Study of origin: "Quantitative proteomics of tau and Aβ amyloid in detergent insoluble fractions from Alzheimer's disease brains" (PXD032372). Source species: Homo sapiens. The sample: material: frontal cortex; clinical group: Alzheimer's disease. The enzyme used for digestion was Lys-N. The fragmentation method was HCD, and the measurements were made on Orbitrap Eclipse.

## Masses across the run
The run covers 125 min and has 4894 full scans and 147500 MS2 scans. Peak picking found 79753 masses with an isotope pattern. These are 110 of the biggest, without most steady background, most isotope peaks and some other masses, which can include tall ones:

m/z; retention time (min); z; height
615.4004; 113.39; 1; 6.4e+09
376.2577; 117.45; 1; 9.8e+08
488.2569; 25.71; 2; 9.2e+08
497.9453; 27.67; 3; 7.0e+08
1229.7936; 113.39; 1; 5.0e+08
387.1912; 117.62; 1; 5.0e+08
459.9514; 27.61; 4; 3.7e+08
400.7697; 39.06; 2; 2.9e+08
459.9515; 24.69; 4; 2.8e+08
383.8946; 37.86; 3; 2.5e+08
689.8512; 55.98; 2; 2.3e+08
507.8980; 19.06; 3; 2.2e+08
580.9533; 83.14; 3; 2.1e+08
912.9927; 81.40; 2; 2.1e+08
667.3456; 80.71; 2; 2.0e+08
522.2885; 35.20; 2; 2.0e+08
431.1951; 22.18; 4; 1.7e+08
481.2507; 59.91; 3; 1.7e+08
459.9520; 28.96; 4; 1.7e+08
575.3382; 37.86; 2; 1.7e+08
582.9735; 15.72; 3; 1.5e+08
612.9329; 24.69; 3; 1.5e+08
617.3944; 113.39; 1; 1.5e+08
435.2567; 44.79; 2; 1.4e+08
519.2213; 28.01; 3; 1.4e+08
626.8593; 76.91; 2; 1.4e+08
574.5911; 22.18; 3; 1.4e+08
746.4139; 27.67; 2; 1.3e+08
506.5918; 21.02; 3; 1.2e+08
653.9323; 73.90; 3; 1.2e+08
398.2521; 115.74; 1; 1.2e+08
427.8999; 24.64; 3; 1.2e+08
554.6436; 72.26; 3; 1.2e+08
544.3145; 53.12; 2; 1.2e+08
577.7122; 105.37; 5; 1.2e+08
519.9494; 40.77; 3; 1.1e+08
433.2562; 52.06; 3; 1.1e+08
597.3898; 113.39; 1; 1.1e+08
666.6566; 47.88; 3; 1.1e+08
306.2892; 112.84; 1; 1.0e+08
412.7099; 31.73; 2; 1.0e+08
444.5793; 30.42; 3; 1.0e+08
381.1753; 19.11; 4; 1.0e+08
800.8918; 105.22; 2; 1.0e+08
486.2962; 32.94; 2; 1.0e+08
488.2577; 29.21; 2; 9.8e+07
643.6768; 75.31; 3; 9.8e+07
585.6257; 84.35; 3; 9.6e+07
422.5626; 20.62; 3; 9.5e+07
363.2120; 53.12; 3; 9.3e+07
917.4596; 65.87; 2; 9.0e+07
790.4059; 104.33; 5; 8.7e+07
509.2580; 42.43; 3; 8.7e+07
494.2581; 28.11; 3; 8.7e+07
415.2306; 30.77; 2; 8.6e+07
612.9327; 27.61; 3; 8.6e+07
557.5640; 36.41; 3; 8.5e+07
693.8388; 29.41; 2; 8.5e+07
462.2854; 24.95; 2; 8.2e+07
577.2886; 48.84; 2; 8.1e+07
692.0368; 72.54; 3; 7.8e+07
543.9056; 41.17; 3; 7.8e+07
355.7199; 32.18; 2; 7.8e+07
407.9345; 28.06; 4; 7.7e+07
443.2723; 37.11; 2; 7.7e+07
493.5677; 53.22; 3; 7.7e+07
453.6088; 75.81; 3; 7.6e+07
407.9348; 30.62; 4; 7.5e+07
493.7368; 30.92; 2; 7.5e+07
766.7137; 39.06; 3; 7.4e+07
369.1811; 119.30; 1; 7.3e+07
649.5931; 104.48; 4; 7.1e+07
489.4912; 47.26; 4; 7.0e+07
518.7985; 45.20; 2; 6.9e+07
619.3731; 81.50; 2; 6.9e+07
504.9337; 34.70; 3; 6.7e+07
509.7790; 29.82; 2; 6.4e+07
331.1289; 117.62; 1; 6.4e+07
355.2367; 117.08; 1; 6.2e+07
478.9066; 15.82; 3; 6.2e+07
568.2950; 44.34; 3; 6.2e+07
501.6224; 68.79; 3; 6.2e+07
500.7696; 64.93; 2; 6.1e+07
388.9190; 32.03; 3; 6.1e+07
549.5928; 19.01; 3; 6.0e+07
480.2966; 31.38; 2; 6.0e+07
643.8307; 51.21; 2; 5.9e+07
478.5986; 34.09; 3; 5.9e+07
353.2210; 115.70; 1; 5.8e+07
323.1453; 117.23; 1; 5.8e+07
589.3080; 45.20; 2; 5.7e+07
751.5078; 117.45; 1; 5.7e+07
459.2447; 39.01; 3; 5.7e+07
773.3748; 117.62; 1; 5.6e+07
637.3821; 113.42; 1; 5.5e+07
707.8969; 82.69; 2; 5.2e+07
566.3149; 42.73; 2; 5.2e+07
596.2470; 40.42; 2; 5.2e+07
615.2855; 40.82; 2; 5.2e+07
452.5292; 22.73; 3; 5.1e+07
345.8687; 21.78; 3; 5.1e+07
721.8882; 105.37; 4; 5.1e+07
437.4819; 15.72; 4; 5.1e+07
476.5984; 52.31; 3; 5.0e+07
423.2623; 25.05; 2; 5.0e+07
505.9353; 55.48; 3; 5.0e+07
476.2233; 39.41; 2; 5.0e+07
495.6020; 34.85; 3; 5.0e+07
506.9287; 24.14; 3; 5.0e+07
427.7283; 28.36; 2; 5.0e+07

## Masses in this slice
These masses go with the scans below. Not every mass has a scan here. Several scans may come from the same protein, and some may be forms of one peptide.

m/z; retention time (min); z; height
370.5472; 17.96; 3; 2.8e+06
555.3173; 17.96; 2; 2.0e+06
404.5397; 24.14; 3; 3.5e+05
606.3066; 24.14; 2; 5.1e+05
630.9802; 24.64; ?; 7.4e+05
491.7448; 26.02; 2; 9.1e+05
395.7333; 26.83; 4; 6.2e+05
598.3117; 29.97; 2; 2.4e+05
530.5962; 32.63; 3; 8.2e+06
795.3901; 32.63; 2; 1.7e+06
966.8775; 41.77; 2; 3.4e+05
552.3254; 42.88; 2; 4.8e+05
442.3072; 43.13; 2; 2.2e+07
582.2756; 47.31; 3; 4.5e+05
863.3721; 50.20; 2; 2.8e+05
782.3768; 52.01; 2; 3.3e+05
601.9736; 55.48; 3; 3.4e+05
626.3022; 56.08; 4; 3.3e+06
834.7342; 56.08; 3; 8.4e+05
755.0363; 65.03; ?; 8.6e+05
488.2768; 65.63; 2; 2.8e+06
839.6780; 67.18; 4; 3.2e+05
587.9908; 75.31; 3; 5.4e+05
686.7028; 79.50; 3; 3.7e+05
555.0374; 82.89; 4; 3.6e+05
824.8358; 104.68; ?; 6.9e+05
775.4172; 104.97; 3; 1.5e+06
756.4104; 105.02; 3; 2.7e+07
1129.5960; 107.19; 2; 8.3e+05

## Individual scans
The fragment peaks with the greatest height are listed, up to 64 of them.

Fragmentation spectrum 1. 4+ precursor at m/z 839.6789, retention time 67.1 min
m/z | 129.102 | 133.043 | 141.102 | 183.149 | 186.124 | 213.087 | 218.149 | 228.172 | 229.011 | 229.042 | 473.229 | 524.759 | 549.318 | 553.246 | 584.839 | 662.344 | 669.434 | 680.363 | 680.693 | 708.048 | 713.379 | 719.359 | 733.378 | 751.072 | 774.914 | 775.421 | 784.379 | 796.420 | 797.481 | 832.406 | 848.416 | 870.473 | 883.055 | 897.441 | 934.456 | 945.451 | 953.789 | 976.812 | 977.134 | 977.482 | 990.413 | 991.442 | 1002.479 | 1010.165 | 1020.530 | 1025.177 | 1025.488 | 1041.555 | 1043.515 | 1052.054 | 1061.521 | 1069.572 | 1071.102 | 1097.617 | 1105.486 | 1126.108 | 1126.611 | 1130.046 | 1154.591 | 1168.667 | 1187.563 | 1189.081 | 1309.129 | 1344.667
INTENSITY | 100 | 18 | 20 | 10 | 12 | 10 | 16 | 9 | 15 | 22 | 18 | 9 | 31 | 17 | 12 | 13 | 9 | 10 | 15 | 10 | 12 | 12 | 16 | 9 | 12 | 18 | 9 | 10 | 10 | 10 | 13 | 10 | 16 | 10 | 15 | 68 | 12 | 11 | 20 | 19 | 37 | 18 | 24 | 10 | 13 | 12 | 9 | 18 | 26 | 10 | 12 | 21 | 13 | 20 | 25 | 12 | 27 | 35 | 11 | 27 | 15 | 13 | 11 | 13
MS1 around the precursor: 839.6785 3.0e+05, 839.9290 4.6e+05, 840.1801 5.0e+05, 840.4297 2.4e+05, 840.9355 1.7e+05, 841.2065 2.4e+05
Putative peptide: KVTVAGLAGK[Carbamidomethyl]DPVQC[Carbamidomethyl]SRDVVIC[Carbamidomethyl]PDASLEDAK
Confidence: 0.30
Other candidates: KVTVAGLAGKD[Carbamidomethyl]PVQC[Carbamidomethyl]SRDVVIC[Carbamidomethyl]PDASLEDAK, probability 0.05
The site of the modification is ambiguous.
Assigned peaks for the first candidate:
129.10 → y1-H2O+
133.04 → immonium C(cam)
218.15 → y2+
228.17 → b2+
473.23 → y9++
549.32 → b11++
553.25 → y10++
662.34 → y6+
669.43 → b7+
680.36 → b19+++
680.69 → b19+++ 13C
713.38 → b20+++
733.38 → y7+
751.07 → b21+++
797.48 → b9+
848.42 → y8+
945.45 → y9+
976.81 → y27+++
1043.52 → y29+++
1069.57 → b20++
1097.62 → b11+
1105.49 → y10+
1126.11 → b21++
1126.61 → b21++ 13C
1130.05 → y20++
1187.56 → y21++

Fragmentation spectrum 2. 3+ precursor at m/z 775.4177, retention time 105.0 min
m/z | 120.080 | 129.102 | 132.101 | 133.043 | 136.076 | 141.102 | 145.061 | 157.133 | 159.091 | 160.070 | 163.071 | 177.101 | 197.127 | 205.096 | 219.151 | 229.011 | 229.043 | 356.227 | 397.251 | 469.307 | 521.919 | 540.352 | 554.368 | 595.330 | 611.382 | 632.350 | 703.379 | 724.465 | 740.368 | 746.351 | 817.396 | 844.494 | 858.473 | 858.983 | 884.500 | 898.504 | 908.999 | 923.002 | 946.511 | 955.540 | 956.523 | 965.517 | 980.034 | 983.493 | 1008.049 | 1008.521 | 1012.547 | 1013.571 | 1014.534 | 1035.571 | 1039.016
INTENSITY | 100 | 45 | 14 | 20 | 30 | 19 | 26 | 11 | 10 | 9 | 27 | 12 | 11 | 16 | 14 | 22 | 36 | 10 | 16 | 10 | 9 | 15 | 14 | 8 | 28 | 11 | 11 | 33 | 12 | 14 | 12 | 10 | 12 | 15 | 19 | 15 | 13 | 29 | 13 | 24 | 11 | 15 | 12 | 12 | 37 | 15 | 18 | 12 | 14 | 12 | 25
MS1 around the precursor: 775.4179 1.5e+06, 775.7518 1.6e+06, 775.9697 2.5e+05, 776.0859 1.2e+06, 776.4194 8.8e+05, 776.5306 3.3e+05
Putative peptide: [Carbamidomethyl]-KGLIAAIC[Carbamidomethyl]AGPTALLAHEIGFGS
Confidence: 0.40
Other candidates: K[Carbamidomethyl]GLIAAIC[Carbamidomethyl]AGPTALLAHEIGFGS, probability 0.10
The site of the modification is ambiguous.
Assigned peaks for the first candidate:
120.08 → immonium F
133.04 → immonium C(cam)
145.06 → y2-H2O+
163.07 → y2+
177.10 → GF-CO internal
205.10 → GF internal
356.23 → b3+
469.31 → b4+
540.35 → b5+
611.38 → b6+
632.35 → b13-H2O++
724.47 → b7+
746.35 → y7+
817.40 → y8+
858.47 → b17++
858.98 → b17++ 13C
884.50 → b8+
923.00 → b18++
955.54 → b9+
1008.05 → b20++
1012.55 → b10+

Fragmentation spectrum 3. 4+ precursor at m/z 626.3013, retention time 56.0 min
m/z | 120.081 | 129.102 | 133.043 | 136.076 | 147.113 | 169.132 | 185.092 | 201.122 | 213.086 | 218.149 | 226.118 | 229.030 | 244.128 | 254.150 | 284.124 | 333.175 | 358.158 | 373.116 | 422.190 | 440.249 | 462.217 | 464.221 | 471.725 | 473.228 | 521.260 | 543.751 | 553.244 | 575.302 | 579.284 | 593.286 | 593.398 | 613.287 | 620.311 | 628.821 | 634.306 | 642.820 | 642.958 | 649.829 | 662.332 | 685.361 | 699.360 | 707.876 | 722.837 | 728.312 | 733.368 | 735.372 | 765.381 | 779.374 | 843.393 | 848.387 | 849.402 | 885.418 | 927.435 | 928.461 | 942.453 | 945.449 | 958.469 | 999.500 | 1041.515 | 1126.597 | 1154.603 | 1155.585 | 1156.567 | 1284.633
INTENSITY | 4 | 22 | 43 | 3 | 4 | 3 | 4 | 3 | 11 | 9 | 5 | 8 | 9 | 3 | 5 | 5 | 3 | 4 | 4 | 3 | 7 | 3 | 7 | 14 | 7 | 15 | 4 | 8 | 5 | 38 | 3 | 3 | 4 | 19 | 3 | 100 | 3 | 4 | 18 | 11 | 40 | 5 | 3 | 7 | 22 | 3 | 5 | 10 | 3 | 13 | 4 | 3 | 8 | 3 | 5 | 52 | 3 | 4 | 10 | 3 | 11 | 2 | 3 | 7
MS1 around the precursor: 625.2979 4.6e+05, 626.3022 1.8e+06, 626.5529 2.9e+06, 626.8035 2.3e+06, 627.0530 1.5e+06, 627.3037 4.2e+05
Putative peptide: KDPVQC[Carbamidomethyl]SRDVVIC[Carbamidomethyl]PDASLEDAK
Confidence: 0.99
Other candidates: n/a
Assigned peaks:
129.10 → y1-H2O+
133.04 → immonium C(cam)
147.11 → y1+
185.09 → DP-CO internal
201.12 → y2-NH3+
213.09 → DP internal
218.15 → y2+
226.12 → b2-H2O+
244.13 → b2+
284.12 → PDA internal
333.18 → y3+
358.16 → LED internal
373.12 → C[Carbamidomethyl]PD internal
440.25 → b4+
462.22 → y4+
464.22 → y9-H2O++
473.23 → y9++
543.75 → b9++
553.24 → y10++
575.30 → y5+
593.29 → b10++
634.31 → b11-NH3++
642.82 → b11++
662.33 → y6+
699.36 → b12++
733.37 → y7+
779.37 → b13++
885.42 → b15++
927.44 → y9-H2O+
945.45 → y9+
1284.63 → b11+

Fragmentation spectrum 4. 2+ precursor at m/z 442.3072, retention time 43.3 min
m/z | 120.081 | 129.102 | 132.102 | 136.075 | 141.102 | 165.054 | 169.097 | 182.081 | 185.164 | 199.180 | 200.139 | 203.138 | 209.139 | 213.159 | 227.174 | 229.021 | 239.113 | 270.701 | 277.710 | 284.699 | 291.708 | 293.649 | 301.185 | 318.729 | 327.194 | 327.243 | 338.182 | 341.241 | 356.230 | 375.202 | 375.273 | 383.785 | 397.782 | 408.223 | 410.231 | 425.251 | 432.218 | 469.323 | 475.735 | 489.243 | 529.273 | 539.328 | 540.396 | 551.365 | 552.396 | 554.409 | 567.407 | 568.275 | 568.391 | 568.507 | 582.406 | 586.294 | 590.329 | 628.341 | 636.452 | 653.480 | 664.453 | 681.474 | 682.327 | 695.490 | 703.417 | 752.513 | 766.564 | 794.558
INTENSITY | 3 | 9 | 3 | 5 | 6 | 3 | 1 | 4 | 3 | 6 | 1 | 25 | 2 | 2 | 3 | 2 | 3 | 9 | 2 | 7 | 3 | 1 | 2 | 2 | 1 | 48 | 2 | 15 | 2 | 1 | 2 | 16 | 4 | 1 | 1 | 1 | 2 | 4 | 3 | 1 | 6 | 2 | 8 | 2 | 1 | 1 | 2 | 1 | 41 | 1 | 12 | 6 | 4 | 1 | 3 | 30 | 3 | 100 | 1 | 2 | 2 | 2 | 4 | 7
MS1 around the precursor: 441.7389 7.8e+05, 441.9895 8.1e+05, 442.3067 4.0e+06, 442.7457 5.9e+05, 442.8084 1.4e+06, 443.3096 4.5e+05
Putative peptide: KRALVILA
Confidence: 0.98
Other candidates: n/a
Assigned peaks:
185.16 → LV-CO internal
199.18 → IL-CO internal
203.14 → y2+
213.16 → LV internal
227.17 → IL internal
284.70 → b5++
341.24 → b6++
397.78 → b7++
469.32 → b4+
540.40 → a5+
551.37 → b5-NH3+
568.39 → b5+
653.48 → a6+
664.45 → b6-NH3+
681.47 → b6+
766.56 → a7+
794.56 → b7+

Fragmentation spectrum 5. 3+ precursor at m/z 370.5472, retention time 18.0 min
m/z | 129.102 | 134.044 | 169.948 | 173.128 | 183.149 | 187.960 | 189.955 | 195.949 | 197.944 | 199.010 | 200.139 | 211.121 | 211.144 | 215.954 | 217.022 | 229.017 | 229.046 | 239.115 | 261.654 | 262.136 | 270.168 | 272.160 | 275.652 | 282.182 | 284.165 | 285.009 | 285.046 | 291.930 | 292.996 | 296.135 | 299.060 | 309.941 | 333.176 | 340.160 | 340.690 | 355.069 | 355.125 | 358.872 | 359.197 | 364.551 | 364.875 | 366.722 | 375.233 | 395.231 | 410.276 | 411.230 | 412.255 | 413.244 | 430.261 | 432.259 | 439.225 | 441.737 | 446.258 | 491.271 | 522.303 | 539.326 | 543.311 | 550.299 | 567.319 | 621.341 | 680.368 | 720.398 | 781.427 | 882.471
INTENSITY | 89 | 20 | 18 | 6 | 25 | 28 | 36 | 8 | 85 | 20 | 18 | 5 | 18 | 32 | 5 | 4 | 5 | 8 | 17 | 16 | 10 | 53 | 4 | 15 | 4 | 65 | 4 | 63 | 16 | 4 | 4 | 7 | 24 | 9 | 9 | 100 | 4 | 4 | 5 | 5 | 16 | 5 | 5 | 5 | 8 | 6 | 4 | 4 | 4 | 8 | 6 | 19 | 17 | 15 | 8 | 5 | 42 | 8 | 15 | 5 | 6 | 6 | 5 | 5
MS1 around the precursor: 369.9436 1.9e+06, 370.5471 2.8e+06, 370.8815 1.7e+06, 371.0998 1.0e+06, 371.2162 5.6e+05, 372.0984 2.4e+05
Putative peptide: KVTTHPLAKD
Confidence: 0.99
Other candidates: n/a
Assigned peaks:
134.04 → y1+
211.14 → b2-NH3+
262.14 → y2+
272.16 → y5++
275.65 → b5-NH3++
282.18 → PLA internal
284.17 → b5++
333.18 → y3+
340.16 → TTH internal
340.69 → y6++
364.88 → precursor-NH3+++
410.28 → PLAK internal
412.26 → b4-H2O+
413.24 → b4-NH3+
430.26 → b4+
439.23 → VTTH internal
441.74 → y8++
446.26 → y4+
491.27 → y9++
539.33 → a5+
543.31 → y5+
550.30 → b5-NH3+
567.32 → b5+
680.37 → y6+
781.43 → y7+
882.47 → y8+

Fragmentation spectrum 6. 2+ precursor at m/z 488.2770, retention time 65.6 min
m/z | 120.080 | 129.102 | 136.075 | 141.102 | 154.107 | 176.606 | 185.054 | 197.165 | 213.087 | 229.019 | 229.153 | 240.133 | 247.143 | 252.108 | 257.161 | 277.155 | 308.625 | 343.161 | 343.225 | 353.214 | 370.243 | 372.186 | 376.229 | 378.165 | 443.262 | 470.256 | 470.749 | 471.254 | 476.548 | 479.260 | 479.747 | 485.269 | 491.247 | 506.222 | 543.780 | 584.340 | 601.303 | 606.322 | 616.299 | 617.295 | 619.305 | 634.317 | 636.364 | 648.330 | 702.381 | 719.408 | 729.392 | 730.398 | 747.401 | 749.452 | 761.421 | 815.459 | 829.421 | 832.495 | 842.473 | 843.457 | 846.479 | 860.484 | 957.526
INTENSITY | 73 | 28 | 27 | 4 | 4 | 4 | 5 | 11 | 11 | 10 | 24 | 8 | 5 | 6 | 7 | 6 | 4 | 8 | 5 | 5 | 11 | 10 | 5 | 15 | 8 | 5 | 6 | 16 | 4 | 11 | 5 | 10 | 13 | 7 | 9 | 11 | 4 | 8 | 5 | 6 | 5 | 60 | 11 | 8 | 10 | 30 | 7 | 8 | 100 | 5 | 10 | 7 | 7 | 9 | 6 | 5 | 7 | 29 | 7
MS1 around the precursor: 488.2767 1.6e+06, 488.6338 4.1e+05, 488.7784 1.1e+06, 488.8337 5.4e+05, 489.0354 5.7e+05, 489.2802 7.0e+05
Putative peptide: KQDVYLLP
Confidence: 0.99
Other candidates: n/a
Assigned peaks:
136.08 → immonium Y
229.15 → y2+
240.13 → b2-NH3+
257.16 → b2+
277.16 → YL internal
343.16 → QDV internal
372.19 → b3+
378.17 → DVY internal
443.26 → a4+
471.25 → b4+
491.25 → DVYL internal
506.22 → QDVY internal
606.32 → a5+
617.30 → b5-NH3+
634.32 → b5+
719.41 → a6+
729.39 → b6-H2O+
747.40 → b6+
832.50 → a7+
842.47 → b7-H2O+
843.46 → b7-NH3+
860.48 → b7+

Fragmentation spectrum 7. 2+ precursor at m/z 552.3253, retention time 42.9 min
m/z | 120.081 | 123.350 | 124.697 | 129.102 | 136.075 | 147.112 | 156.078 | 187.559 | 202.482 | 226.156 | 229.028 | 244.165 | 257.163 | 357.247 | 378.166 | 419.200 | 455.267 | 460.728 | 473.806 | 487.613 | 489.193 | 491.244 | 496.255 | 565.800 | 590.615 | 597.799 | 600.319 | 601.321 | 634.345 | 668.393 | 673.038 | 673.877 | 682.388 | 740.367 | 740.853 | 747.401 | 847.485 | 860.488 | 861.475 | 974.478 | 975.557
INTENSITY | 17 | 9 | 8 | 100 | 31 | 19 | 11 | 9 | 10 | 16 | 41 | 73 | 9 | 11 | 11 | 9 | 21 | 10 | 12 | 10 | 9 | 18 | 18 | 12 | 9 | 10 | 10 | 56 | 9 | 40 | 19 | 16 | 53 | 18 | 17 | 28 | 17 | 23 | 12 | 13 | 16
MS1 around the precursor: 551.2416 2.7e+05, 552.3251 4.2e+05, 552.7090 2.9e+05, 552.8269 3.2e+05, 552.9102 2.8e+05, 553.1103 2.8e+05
Relative to scan 6, this peptide measures about 128.10 Da heavier. Shared peaks include scan 6's b2+, b6+ and b7+. Shifted by that mass: that scan's y2+ to 357.25 (y3+ here).
Putative peptide: KQDVYLLPK
Confidence: 0.99
Other candidates: n/a
Assigned peaks:
129.10 → y1-H2O+
136.08 → immonium Y
147.11 → y1+
226.16 → y2-H2O+
244.17 → y2+
257.16 → b2+
357.25 → y3+
378.17 → DVY internal
747.40 → b6+
847.49 → y7+
860.49 → b7+
975.56 → y8+

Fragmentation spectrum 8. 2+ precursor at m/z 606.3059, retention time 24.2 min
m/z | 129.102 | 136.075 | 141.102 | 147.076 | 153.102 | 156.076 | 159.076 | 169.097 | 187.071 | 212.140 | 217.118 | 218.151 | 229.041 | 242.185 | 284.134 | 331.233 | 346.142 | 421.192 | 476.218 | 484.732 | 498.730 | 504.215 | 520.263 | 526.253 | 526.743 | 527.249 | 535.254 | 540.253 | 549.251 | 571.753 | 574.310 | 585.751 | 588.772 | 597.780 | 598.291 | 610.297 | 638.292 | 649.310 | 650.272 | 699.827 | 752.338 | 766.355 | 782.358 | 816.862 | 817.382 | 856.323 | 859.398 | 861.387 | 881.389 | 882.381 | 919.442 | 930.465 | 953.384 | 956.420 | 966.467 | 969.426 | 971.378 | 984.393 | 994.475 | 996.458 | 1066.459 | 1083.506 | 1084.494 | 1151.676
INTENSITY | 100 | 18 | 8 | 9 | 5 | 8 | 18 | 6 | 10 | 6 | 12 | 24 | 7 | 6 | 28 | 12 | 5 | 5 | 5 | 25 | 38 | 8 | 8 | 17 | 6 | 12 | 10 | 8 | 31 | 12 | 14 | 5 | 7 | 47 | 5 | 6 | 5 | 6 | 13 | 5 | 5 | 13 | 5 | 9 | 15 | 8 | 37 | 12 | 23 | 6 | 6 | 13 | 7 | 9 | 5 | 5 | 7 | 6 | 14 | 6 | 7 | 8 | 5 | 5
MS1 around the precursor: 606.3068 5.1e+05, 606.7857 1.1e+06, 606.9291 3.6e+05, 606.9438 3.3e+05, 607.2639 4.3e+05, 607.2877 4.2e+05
Putative peptide: KM[Oxidation]QAYQDIKA
Confidence: 0.99
Other candidates: n/a
Assigned peaks:
136.08 → immonium Y
212.14 → b2-CH4SO+
218.15 → y2+
331.23 → y3+
574.31 → y5+
610.30 → a5+
638.29 → b5+
766.36 → b6+
817.38 → b7-CH4SO+
881.39 → b7+
919.44 → y8-NH3+
930.47 → b8-CH4SO+
966.47 → a8+
994.48 → b8+
1083.51 → y9+

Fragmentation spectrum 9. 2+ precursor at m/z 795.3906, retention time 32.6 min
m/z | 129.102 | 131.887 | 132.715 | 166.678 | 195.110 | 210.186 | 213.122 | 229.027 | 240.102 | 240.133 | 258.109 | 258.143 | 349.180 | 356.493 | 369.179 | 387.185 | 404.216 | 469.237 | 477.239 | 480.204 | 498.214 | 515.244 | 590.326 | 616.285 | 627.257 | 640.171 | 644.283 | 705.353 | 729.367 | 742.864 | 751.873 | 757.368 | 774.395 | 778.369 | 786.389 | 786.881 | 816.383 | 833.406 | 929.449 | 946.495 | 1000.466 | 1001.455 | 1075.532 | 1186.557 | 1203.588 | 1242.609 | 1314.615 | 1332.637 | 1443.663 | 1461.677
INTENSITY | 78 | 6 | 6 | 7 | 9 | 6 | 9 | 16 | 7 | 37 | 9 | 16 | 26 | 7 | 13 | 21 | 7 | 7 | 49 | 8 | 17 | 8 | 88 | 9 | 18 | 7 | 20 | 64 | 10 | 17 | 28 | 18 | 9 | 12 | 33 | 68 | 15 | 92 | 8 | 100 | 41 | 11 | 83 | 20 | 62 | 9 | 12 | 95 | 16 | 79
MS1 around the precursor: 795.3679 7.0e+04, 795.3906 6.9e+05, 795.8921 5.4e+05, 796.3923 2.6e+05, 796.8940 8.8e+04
Putative peptide: KEEQELQDIQSRS
Confidence: 0.99
Other candidates: n/a
Assigned peaks:
240.13 → b2-H2O+
258.11 → EQ internal
258.14 → b2+
349.18 → y3+
369.18 → b3-H2O+
387.19 → b3+
477.24 → y4+
498.21 → b4-NH3+
515.24 → b4+
590.33 → y5+
627.26 → b5-NH3+
644.28 → b5+
705.35 → y6+
742.86 → b12++
757.37 → b6+
786.39 → precursor-H2O++
786.88 → precursor-NH3++
816.38 → y7-NH3+
833.41 → y7+
929.45 → y8-NH3+
946.50 → y8+
1000.47 → b8+
1075.53 → y9+
1186.56 → y10-NH3+
1203.59 → y10+
1314.62 → y11-H2O+
1332.64 → y11+
1443.66 → y12-H2O+
1461.68 → y12+

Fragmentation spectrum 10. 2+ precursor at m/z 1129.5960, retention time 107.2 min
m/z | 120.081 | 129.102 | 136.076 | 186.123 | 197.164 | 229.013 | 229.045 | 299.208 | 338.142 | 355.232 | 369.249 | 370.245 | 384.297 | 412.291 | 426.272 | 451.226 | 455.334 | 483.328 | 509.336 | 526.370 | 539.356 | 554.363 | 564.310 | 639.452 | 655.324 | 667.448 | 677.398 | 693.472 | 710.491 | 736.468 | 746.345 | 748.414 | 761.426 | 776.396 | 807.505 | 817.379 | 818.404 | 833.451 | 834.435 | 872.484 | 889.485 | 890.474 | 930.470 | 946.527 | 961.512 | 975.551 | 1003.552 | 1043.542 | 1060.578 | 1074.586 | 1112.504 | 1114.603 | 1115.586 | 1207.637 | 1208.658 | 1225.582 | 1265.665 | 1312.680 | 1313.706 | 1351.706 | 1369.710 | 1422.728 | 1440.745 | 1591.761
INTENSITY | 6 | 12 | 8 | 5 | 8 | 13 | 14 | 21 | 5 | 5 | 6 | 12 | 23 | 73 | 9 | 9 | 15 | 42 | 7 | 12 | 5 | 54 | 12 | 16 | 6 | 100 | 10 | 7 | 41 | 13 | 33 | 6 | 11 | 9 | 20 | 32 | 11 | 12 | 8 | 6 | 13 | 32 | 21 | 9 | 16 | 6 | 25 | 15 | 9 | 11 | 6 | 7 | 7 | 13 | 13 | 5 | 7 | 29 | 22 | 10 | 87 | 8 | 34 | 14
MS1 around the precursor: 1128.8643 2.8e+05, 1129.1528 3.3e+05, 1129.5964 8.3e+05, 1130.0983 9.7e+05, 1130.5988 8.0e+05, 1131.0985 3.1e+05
Putative peptide: KGLIAAIC[Trioxidation]AGPTALLAHEIGFGS
Confidence: 0.90
Other candidates: n/a
Assigned peaks:
120.08 → immonium F
186.12 → b2+
299.21 → b3+
355.23 → GLIA internal
369.25 → LIAA internal
384.30 → a4+
412.29 → b4+
451.23 → LAHE internal
455.33 → a5+
483.33 → b5+
526.37 → a6+
554.36 → b6+
639.45 → a7+
667.45 → b7+
746.35 → y7+
748.41 → b16-NH3++
817.38 → y8+
889.49 → b9+
930.47 → y9+
946.53 → b19++
1043.54 → b11+
1114.60 → y11+
1312.68 → y13+
1351.71 → y14-H2O+
1369.71 → y14+
1422.73 → y15-H2O+
1440.75 → y15+
1591.76 → y16+

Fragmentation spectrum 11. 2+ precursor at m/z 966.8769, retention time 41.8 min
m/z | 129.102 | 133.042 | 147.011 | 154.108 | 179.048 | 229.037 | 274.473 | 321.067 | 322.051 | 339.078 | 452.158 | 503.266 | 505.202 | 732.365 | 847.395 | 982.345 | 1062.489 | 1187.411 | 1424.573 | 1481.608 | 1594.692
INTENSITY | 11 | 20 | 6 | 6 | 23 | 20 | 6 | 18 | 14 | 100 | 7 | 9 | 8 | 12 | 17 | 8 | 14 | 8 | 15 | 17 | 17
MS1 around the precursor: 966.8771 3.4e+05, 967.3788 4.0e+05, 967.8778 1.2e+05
Putative peptide: KC[Carbamidomethyl]TLTQDSQC[Carbamidomethyl]SDGLC[Carbamidomethyl]C[Carbamidomethyl]
Confidence: 0.99
Other candidates: n/a
Assigned peaks:
133.04 → immonium C(cam)
179.05 → y1+
321.07 → y2-H2O+
339.08 → y2+
452.16 → y3+
503.27 → b4+
732.37 → b6+
847.40 → b7+
1062.49 → b9+
1424.57 → b12+
1481.61 → b13+
1594.69 → b14+

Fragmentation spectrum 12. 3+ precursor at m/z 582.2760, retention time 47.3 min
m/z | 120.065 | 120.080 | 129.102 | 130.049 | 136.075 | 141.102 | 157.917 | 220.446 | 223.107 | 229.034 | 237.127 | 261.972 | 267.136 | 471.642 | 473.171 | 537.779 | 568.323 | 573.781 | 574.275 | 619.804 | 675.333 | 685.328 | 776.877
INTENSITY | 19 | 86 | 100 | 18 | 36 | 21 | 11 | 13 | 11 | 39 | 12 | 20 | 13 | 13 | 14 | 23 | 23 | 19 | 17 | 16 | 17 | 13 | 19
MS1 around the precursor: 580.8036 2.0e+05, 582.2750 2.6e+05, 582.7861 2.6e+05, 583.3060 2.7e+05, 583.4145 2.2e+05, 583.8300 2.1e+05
Putative peptide: KKQIQFADDM[Oxidation]QEFT
Confidence: 0.90
Other candidates: n/a
Assigned peaks:
120.07 → y1+
120.08 → immonium F
129.10 → b2++
267.14 → y2+
537.78 → b9++
675.33 → b11++

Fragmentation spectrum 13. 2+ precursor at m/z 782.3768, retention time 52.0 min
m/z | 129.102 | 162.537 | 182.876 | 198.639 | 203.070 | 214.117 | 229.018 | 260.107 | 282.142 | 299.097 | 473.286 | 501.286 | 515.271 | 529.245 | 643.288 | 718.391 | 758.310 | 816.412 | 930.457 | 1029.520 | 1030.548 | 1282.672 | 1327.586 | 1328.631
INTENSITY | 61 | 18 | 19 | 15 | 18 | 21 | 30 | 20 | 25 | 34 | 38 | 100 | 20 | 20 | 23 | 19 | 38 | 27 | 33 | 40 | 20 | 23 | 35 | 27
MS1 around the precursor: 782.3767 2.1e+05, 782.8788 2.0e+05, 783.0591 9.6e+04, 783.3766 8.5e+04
Putative peptide: KLC[Carbamidomethyl]VPAM[Oxidation]NVNDSVT
Confidence: 0.90
Other candidates: n/a
Assigned peaks:
501.29 → b4+
515.27 → b9++
529.25 → PAM[Oxidation]NV internal
643.29 → PAM[Oxidation]NVN internal
816.41 → b7+
930.46 → b8+
1029.52 → b9+

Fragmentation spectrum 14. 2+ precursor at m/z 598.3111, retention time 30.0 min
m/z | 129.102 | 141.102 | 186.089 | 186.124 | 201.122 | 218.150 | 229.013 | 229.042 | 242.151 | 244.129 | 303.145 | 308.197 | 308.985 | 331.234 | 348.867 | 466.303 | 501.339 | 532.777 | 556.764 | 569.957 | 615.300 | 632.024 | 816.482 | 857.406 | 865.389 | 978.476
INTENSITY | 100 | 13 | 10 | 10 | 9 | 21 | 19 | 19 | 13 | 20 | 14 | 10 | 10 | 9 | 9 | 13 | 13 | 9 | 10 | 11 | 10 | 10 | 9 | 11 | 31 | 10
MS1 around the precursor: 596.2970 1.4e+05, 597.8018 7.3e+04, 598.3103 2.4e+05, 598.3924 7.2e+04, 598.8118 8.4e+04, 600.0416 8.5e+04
Compared with scan 8, this peptide measures about 15.99 Da lighter. The peaks in common include that scan's y2+ and y3+. Moved by the same mass: scan 8's b7+ to 865.39, b8+ to 978.48.
Putative peptide: KMQAYQDIKA
Confidence: 0.60
Other candidates: n/a
Assigned peaks:
201.12 → y2-NH3+
218.15 → y2+
303.15 → b5-NH3++
331.23 → y3+
865.39 → b7+
978.48 → b8+

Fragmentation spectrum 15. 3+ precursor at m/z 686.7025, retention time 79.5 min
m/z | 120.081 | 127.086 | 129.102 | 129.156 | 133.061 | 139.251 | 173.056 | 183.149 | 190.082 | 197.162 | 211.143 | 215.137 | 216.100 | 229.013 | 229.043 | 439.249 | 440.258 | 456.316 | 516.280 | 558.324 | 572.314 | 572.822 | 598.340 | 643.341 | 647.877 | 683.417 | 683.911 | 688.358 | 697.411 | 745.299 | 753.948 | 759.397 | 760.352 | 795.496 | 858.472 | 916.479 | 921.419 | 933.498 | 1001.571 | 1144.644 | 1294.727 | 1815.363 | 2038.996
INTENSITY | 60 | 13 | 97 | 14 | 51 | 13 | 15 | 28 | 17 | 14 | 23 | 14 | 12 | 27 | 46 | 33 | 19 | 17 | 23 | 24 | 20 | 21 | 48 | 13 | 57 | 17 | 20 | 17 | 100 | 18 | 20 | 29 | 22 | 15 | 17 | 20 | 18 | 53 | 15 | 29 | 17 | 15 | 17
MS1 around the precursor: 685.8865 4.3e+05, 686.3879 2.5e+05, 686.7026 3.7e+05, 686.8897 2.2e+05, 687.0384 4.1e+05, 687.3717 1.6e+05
Putative peptide: KLNEVIRQVDVVITC[Carbamidomethyl]TGN
Confidence: 0.90
Other candidates: n/a
Assigned peaks:
133.06 → y1+
173.06 → y2-NH3+
190.08 → y2+
598.34 → b10++
647.88 → b11++
697.41 → b6+
753.95 → b13++
1294.73 → b11+

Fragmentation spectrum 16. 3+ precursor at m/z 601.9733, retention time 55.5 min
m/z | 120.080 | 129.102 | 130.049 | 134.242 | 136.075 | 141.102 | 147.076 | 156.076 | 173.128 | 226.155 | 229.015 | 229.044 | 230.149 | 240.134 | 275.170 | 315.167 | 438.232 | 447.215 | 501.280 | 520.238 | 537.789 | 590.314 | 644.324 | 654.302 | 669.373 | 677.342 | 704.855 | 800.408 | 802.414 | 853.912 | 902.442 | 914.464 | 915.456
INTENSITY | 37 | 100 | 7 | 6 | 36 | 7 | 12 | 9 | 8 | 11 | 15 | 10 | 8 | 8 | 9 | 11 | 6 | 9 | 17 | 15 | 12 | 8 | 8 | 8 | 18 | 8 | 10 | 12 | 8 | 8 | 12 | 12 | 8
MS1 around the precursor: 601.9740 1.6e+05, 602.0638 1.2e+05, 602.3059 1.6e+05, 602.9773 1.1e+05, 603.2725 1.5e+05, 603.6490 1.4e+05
Putative peptide: KLC[Carbamidomethyl]VPAMNVNDSVTKQ
Confidence: 0.90
Other candidates: n/a
Assigned peaks:
130.05 → y1-NH3+
147.08 → y1+
275.17 → y2+
501.28 → b4+
669.37 → b6+
677.34 → y6+
800.41 → b7+
914.46 → b8+

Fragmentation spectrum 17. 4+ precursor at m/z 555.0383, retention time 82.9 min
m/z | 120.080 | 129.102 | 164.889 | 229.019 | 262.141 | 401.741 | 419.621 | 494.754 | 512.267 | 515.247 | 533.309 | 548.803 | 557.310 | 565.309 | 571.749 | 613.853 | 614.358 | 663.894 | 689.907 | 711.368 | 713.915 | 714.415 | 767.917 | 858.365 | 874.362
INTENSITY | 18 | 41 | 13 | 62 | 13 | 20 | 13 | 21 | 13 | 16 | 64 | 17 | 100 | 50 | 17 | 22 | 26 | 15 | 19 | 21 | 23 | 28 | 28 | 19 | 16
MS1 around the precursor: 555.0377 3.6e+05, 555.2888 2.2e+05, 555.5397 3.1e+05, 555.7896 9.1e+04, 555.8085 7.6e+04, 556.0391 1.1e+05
Putative peptide: KGAEEM[Oxidation]ETVIPVDVMRRAGI
Confidence: 0.90
Other candidates: n/a
Assigned peaks:
120.08 → b3-H2O++
401.74 → y7++
515.25 → b5+
548.80 → y10-NH3++
557.31 → y10++
613.85 → y11++
614.36 → y11++ 13C
713.92 → y13++
714.42 → y13++ 13C
874.36 → b8-H2O+

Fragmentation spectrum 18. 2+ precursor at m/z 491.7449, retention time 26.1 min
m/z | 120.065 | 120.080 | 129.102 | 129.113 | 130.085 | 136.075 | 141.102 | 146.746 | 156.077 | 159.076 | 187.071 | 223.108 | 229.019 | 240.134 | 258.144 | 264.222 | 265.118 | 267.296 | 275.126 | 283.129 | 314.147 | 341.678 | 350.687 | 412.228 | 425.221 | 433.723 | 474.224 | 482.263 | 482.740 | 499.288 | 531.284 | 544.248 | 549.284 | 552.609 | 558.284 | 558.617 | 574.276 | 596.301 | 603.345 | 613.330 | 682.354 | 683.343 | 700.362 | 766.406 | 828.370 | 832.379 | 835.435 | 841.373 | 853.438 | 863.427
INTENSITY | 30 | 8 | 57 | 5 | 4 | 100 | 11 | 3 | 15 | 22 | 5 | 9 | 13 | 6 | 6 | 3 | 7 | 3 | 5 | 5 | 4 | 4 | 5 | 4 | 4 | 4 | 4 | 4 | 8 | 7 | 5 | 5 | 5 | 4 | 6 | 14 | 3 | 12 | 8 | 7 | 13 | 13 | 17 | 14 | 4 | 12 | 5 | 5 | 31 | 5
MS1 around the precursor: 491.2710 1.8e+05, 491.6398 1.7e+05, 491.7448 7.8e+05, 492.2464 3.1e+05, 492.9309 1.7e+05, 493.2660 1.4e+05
Putative peptide: KEQLNSYT
Confidence: 0.99
Other candidates: n/a
Assigned peaks:
120.07 → y1+
136.08 → immonium Y
240.13 → b2-H2O+
258.14 → b2+
265.12 → y2-H2O+
283.13 → y2+
341.68 → b6-H2O++
350.69 → b6++
482.26 → b4-NH3+
482.74 → precursor-H2O++
499.29 → b4+
596.30 → b5-NH3+
613.33 → b5+
682.35 → b6-H2O+
683.34 → b6-NH3+
700.36 → b6+
835.44 → a7+
863.43 → b7+

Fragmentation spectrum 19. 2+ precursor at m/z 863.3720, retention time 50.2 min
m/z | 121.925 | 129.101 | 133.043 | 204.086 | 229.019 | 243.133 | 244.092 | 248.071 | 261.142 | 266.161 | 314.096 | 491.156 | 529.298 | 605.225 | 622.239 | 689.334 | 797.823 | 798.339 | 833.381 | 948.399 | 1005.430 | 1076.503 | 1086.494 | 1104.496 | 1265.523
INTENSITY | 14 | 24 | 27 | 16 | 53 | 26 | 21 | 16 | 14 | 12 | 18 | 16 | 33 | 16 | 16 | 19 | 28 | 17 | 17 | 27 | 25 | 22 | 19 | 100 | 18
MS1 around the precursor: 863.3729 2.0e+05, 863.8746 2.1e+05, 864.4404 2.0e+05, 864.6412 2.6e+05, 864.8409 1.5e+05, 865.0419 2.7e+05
Putative peptide: KEGTIC[Carbamidomethyl]SGN[Deamidated]GVC[Carbamidomethyl]SNEL
Confidence: 0.98
Other candidates: n/a
Assigned peaks:
133.04 → immonium C(cam)
243.13 → y2-H2O+
244.09 → NE internal
248.07 → C[Carbamidomethyl]S internal
261.14 → y2+
491.16 → C[Carbamidomethyl]SNE internal
529.30 → b5+
605.23 → y5-NH3+
622.24 → y5+
689.33 → b6+
797.82 → b15++
833.38 → b8+
948.40 → b9+
1005.43 → b10+
1076.50 → a11+
1086.49 → b11-H2O+
1104.50 → b11+

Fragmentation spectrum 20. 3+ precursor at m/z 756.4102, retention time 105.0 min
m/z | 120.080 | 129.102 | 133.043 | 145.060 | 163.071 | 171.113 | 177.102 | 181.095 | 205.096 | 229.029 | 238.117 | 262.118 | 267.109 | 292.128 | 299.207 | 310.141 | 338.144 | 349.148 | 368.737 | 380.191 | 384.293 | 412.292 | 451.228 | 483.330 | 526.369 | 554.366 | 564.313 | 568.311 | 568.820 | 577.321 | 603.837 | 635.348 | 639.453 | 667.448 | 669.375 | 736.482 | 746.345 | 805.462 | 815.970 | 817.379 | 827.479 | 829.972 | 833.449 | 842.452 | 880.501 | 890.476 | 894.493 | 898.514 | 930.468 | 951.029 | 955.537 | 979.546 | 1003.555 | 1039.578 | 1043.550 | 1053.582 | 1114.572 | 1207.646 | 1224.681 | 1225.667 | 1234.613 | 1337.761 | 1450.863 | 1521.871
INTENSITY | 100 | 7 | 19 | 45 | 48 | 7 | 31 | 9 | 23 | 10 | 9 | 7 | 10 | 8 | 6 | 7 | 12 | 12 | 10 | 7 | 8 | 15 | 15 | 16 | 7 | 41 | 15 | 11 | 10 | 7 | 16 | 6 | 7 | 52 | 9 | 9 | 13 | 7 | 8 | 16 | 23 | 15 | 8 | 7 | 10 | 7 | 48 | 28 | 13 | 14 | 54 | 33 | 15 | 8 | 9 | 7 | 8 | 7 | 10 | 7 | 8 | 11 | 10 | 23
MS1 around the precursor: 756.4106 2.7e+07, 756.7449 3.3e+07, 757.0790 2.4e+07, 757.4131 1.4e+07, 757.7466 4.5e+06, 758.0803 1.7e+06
Against scan 10, this peptide measures about 9.03 Da heavier. The peaks in common include scan 10's b3+, b4+, b5+, b6+, b7+, y7+, y8+ and y9+. Moved by the same mass, divided by the ion's charge: scan 10's b9+ to 898.51, b19++ to 951.03.
Putative peptide: KGLIAAIC[Carbamidomethyl]AGPTALLAHEIGFGS
Confidence: 0.99
Other candidates: n/a
Assigned peaks:
120.08 → immonium F
133.04 → immonium C(cam)
145.06 → y2-H2O+
163.07 → y2+
171.11 → GL internal
177.10 → GF-CO internal
205.10 → GF internal
262.12 → GFG internal
267.11 → HE internal
292.13 → y3-H2O+
299.21 → b3+
310.14 → y3+
338.14 → AHE internal
349.15 → y4-H2O+
380.19 → HEI internal
384.29 → a4+
412.29 → b4+
451.23 → LAHE internal
483.33 → b5+
526.37 → a6+
554.37 → b6+
568.31 → b12-H2O++
577.32 → b12++
603.84 → b13-H2O++
639.45 → a7+
667.45 → b7+
669.38 → b14++
746.35 → y7+
817.38 → y8+
827.48 → b8+
829.97 → b17++
880.50 → b9-H2O+
894.49 → b18++
898.51 → b9+
930.47 → y9+
951.03 → b19++
955.54 → b10+
979.55 → b20++
1043.55 → y10+
1114.57 → y11+
1207.65 → b13-NH3+
1224.68 → b13+
1337.76 → b14+
1450.86 → b15+
1521.87 → b16+

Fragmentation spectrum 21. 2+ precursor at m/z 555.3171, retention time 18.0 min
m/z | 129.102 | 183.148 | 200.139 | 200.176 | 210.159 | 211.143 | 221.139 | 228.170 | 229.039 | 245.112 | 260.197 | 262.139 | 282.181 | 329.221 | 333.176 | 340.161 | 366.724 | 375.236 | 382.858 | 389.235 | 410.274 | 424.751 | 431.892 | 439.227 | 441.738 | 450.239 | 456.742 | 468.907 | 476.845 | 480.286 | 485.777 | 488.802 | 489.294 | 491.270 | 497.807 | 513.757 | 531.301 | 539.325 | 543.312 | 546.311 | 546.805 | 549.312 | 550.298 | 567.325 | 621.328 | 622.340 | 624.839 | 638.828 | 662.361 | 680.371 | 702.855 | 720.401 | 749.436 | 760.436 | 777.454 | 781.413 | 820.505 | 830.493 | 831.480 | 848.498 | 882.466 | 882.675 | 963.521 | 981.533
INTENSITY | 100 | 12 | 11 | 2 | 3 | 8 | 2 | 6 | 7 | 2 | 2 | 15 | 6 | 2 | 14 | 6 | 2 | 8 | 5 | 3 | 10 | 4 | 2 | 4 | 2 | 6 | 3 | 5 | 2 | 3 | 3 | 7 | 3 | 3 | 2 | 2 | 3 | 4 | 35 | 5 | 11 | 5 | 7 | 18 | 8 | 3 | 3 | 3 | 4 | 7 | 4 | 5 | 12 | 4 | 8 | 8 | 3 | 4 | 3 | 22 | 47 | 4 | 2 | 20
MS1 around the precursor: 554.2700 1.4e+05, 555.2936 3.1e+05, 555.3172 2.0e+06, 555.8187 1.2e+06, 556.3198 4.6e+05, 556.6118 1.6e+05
Same neutral mass as scan 5, in a different charge state and at about the same time. Recurring here: that scan's y2+, y3+, y5+, y6+, y7+, y8+, y8++ and y9++.
Putative peptide: KVTTHPLAKD
Confidence: 0.99
Other candidates: n/a
Assigned peaks:
200.14 → AK internal
200.18 → a2+
210.16 → b2-H2O+
211.14 → b2-NH3+
228.17 → b2+
245.11 → y2-NH3+
262.14 → y2+
282.18 → PLA internal
329.22 → b3+
333.18 → y3+
340.16 → TTH internal
389.24 → b7++
410.27 → PLAK internal
424.75 → b8++
439.23 → VTTH internal
441.74 → y8++
480.29 → b9-NH3++
488.80 → b9++
491.27 → y9++
539.33 → a5+
543.31 → y5+
546.31 → precursor-H2O++
546.81 → precursor-NH3++
549.31 → b5-H2O+
550.30 → b5-NH3+
567.33 → b5+
662.36 → y6-H2O+
680.37 → y6+
760.44 → b7-NH3+
777.45 → b7+
781.41 → y7+
820.51 → a8+
830.49 → b8-H2O+
831.48 → b8-NH3+
848.50 → b8+
882.47 → y8+
963.52 → y9-H2O+
981.53 → y9+

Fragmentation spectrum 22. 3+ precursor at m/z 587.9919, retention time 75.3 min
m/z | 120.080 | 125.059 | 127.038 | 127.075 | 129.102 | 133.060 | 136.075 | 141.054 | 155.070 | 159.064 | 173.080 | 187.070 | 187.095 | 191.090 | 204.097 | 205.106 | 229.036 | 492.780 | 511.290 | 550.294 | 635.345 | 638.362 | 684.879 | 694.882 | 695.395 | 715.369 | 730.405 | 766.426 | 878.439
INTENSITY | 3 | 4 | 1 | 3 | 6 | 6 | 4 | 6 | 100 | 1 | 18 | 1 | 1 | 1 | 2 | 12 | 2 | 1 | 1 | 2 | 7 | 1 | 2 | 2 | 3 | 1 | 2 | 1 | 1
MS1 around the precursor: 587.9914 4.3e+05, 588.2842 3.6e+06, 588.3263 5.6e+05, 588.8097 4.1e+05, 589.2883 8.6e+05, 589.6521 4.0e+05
Putative peptide: KIFIFDARPSVNAVAN
Confidence: 0.90
Other candidates: n/a
Assigned peaks:
120.08 → immonium F
133.06 → y1+
187.07 → y2-NH3+
204.10 → y2+
694.88 → b12++
730.41 → b13++

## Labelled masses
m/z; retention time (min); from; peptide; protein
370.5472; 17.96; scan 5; KVTTHPLAKD; PARK7
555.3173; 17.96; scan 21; KVTTHPLAKD; PARK7
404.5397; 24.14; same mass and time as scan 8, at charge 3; KM[Oxidation]QAYQDIKA; GPM6B
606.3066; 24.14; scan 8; KM[Oxidation]QAYQDIKA; GPM6B
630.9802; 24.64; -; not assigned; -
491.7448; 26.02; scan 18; KEQLNSYT; GPM6B
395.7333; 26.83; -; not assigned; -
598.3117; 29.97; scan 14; KMQAYQDIKA (uncertain); GPM6B, if the peptide is right
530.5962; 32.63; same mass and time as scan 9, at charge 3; KEEQELQDIQSRS; GPM6B
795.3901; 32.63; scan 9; KEEQELQDIQSRS; GPM6B
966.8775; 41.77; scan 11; KC[Carbamidomethyl]TLTQDSQC[Carbamidomethyl]SDGLC[Carbamidomethyl]C[Carbamidomethyl]; ADAM22
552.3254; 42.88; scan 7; KQDVYLLPK; AHCYL1 (or a close relative)
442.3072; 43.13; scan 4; KRALVILA; PARK7
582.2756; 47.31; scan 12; KKQIQFADDM[Oxidation]QEFT; AHCYL1
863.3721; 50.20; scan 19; KEGTIC[Carbamidomethyl]SGN[Deamidated]GVC[Carbamidomethyl]SNEL; ADAM22
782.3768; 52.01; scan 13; KLC[Carbamidomethyl]VPAM[Oxidation]NVNDSVT; AHCYL1 (or a close relative)
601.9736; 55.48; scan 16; KLC[Carbamidomethyl]VPAMNVNDSVTKQ; AHCYL1 (or a close relative)
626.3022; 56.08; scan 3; KDPVQC[Carbamidomethyl]SRDVVIC[Carbamidomethyl]PDASLEDAK; PARK7
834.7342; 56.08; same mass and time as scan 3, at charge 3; KDPVQC[Carbamidomethyl]SRDVVIC[Carbamidomethyl]PDASLEDAK; PARK7
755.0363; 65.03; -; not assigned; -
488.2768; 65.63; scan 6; KQDVYLLP; AHCYL1 (or a close relative)
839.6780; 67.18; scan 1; KVTVAGLAGK[Carbamidomethyl]DPVQC[Carbamidomethyl]SRDVVIC[Carbamidomethyl]PDASLEDAK (only a guess); PARK7, if the peptide is right
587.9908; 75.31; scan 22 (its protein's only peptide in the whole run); KIFIFDARPSVNAVAN; MTMR2 (rests on one peptide)
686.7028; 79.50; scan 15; KLNEVIRQVDVVITC[Carbamidomethyl]TGN; AHCYL1
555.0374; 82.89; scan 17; KGAEEM[Oxidation]ETVIPVDVMRRAGI; PARK7
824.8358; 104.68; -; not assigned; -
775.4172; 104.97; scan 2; [Carbamidomethyl]-KGLIAAIC[Carbamidomethyl]AGPTALLAHEIGFGS (only a guess); PARK7, if the peptide is right
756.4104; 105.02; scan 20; KGLIAAIC[Carbamidomethyl]AGPTALLAHEIGFGS; PARK7
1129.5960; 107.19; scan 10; KGLIAAIC[Trioxidation]AGPTALLAHEIGFGS; PARK7

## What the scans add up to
- Scans 3, 4, 5, 10, 17, 20 and 21: 5 peptides of Parkinson disease protein 7 (PARK7, Q99497). These scans cover residues 4-31, 41-62 and 99-131 of its 189 residues. Scans 1 and 2 may belong here too.
- Scans 6, 7, 12, 13, 15 and 16: 6 peptides of S-adenosylhomocysteine hydrolase-like protein 1 (AHCYL1, O43865). These scans cover residues 39-52, 270-285, 359-376 and 478-486 of its 530 residues. 4 of the peptides could also come from a close relative.
- Scans 8, 9 and 18: 3 peptides of Isoform 4 of Neuronal membrane glycoprotein M6-b (GPM6B, Q13491-4). These scans cover residues 298-328 of its 328 residues. Scan 14 may belong here too.
- Scans 11 and 19: 2 peptides of Disintegrin and metalloproteinase domain-containing protein 22 (ADAM22, Q9P0K1). These scans cover residues 476-491 and 683-698 of its 906 residues.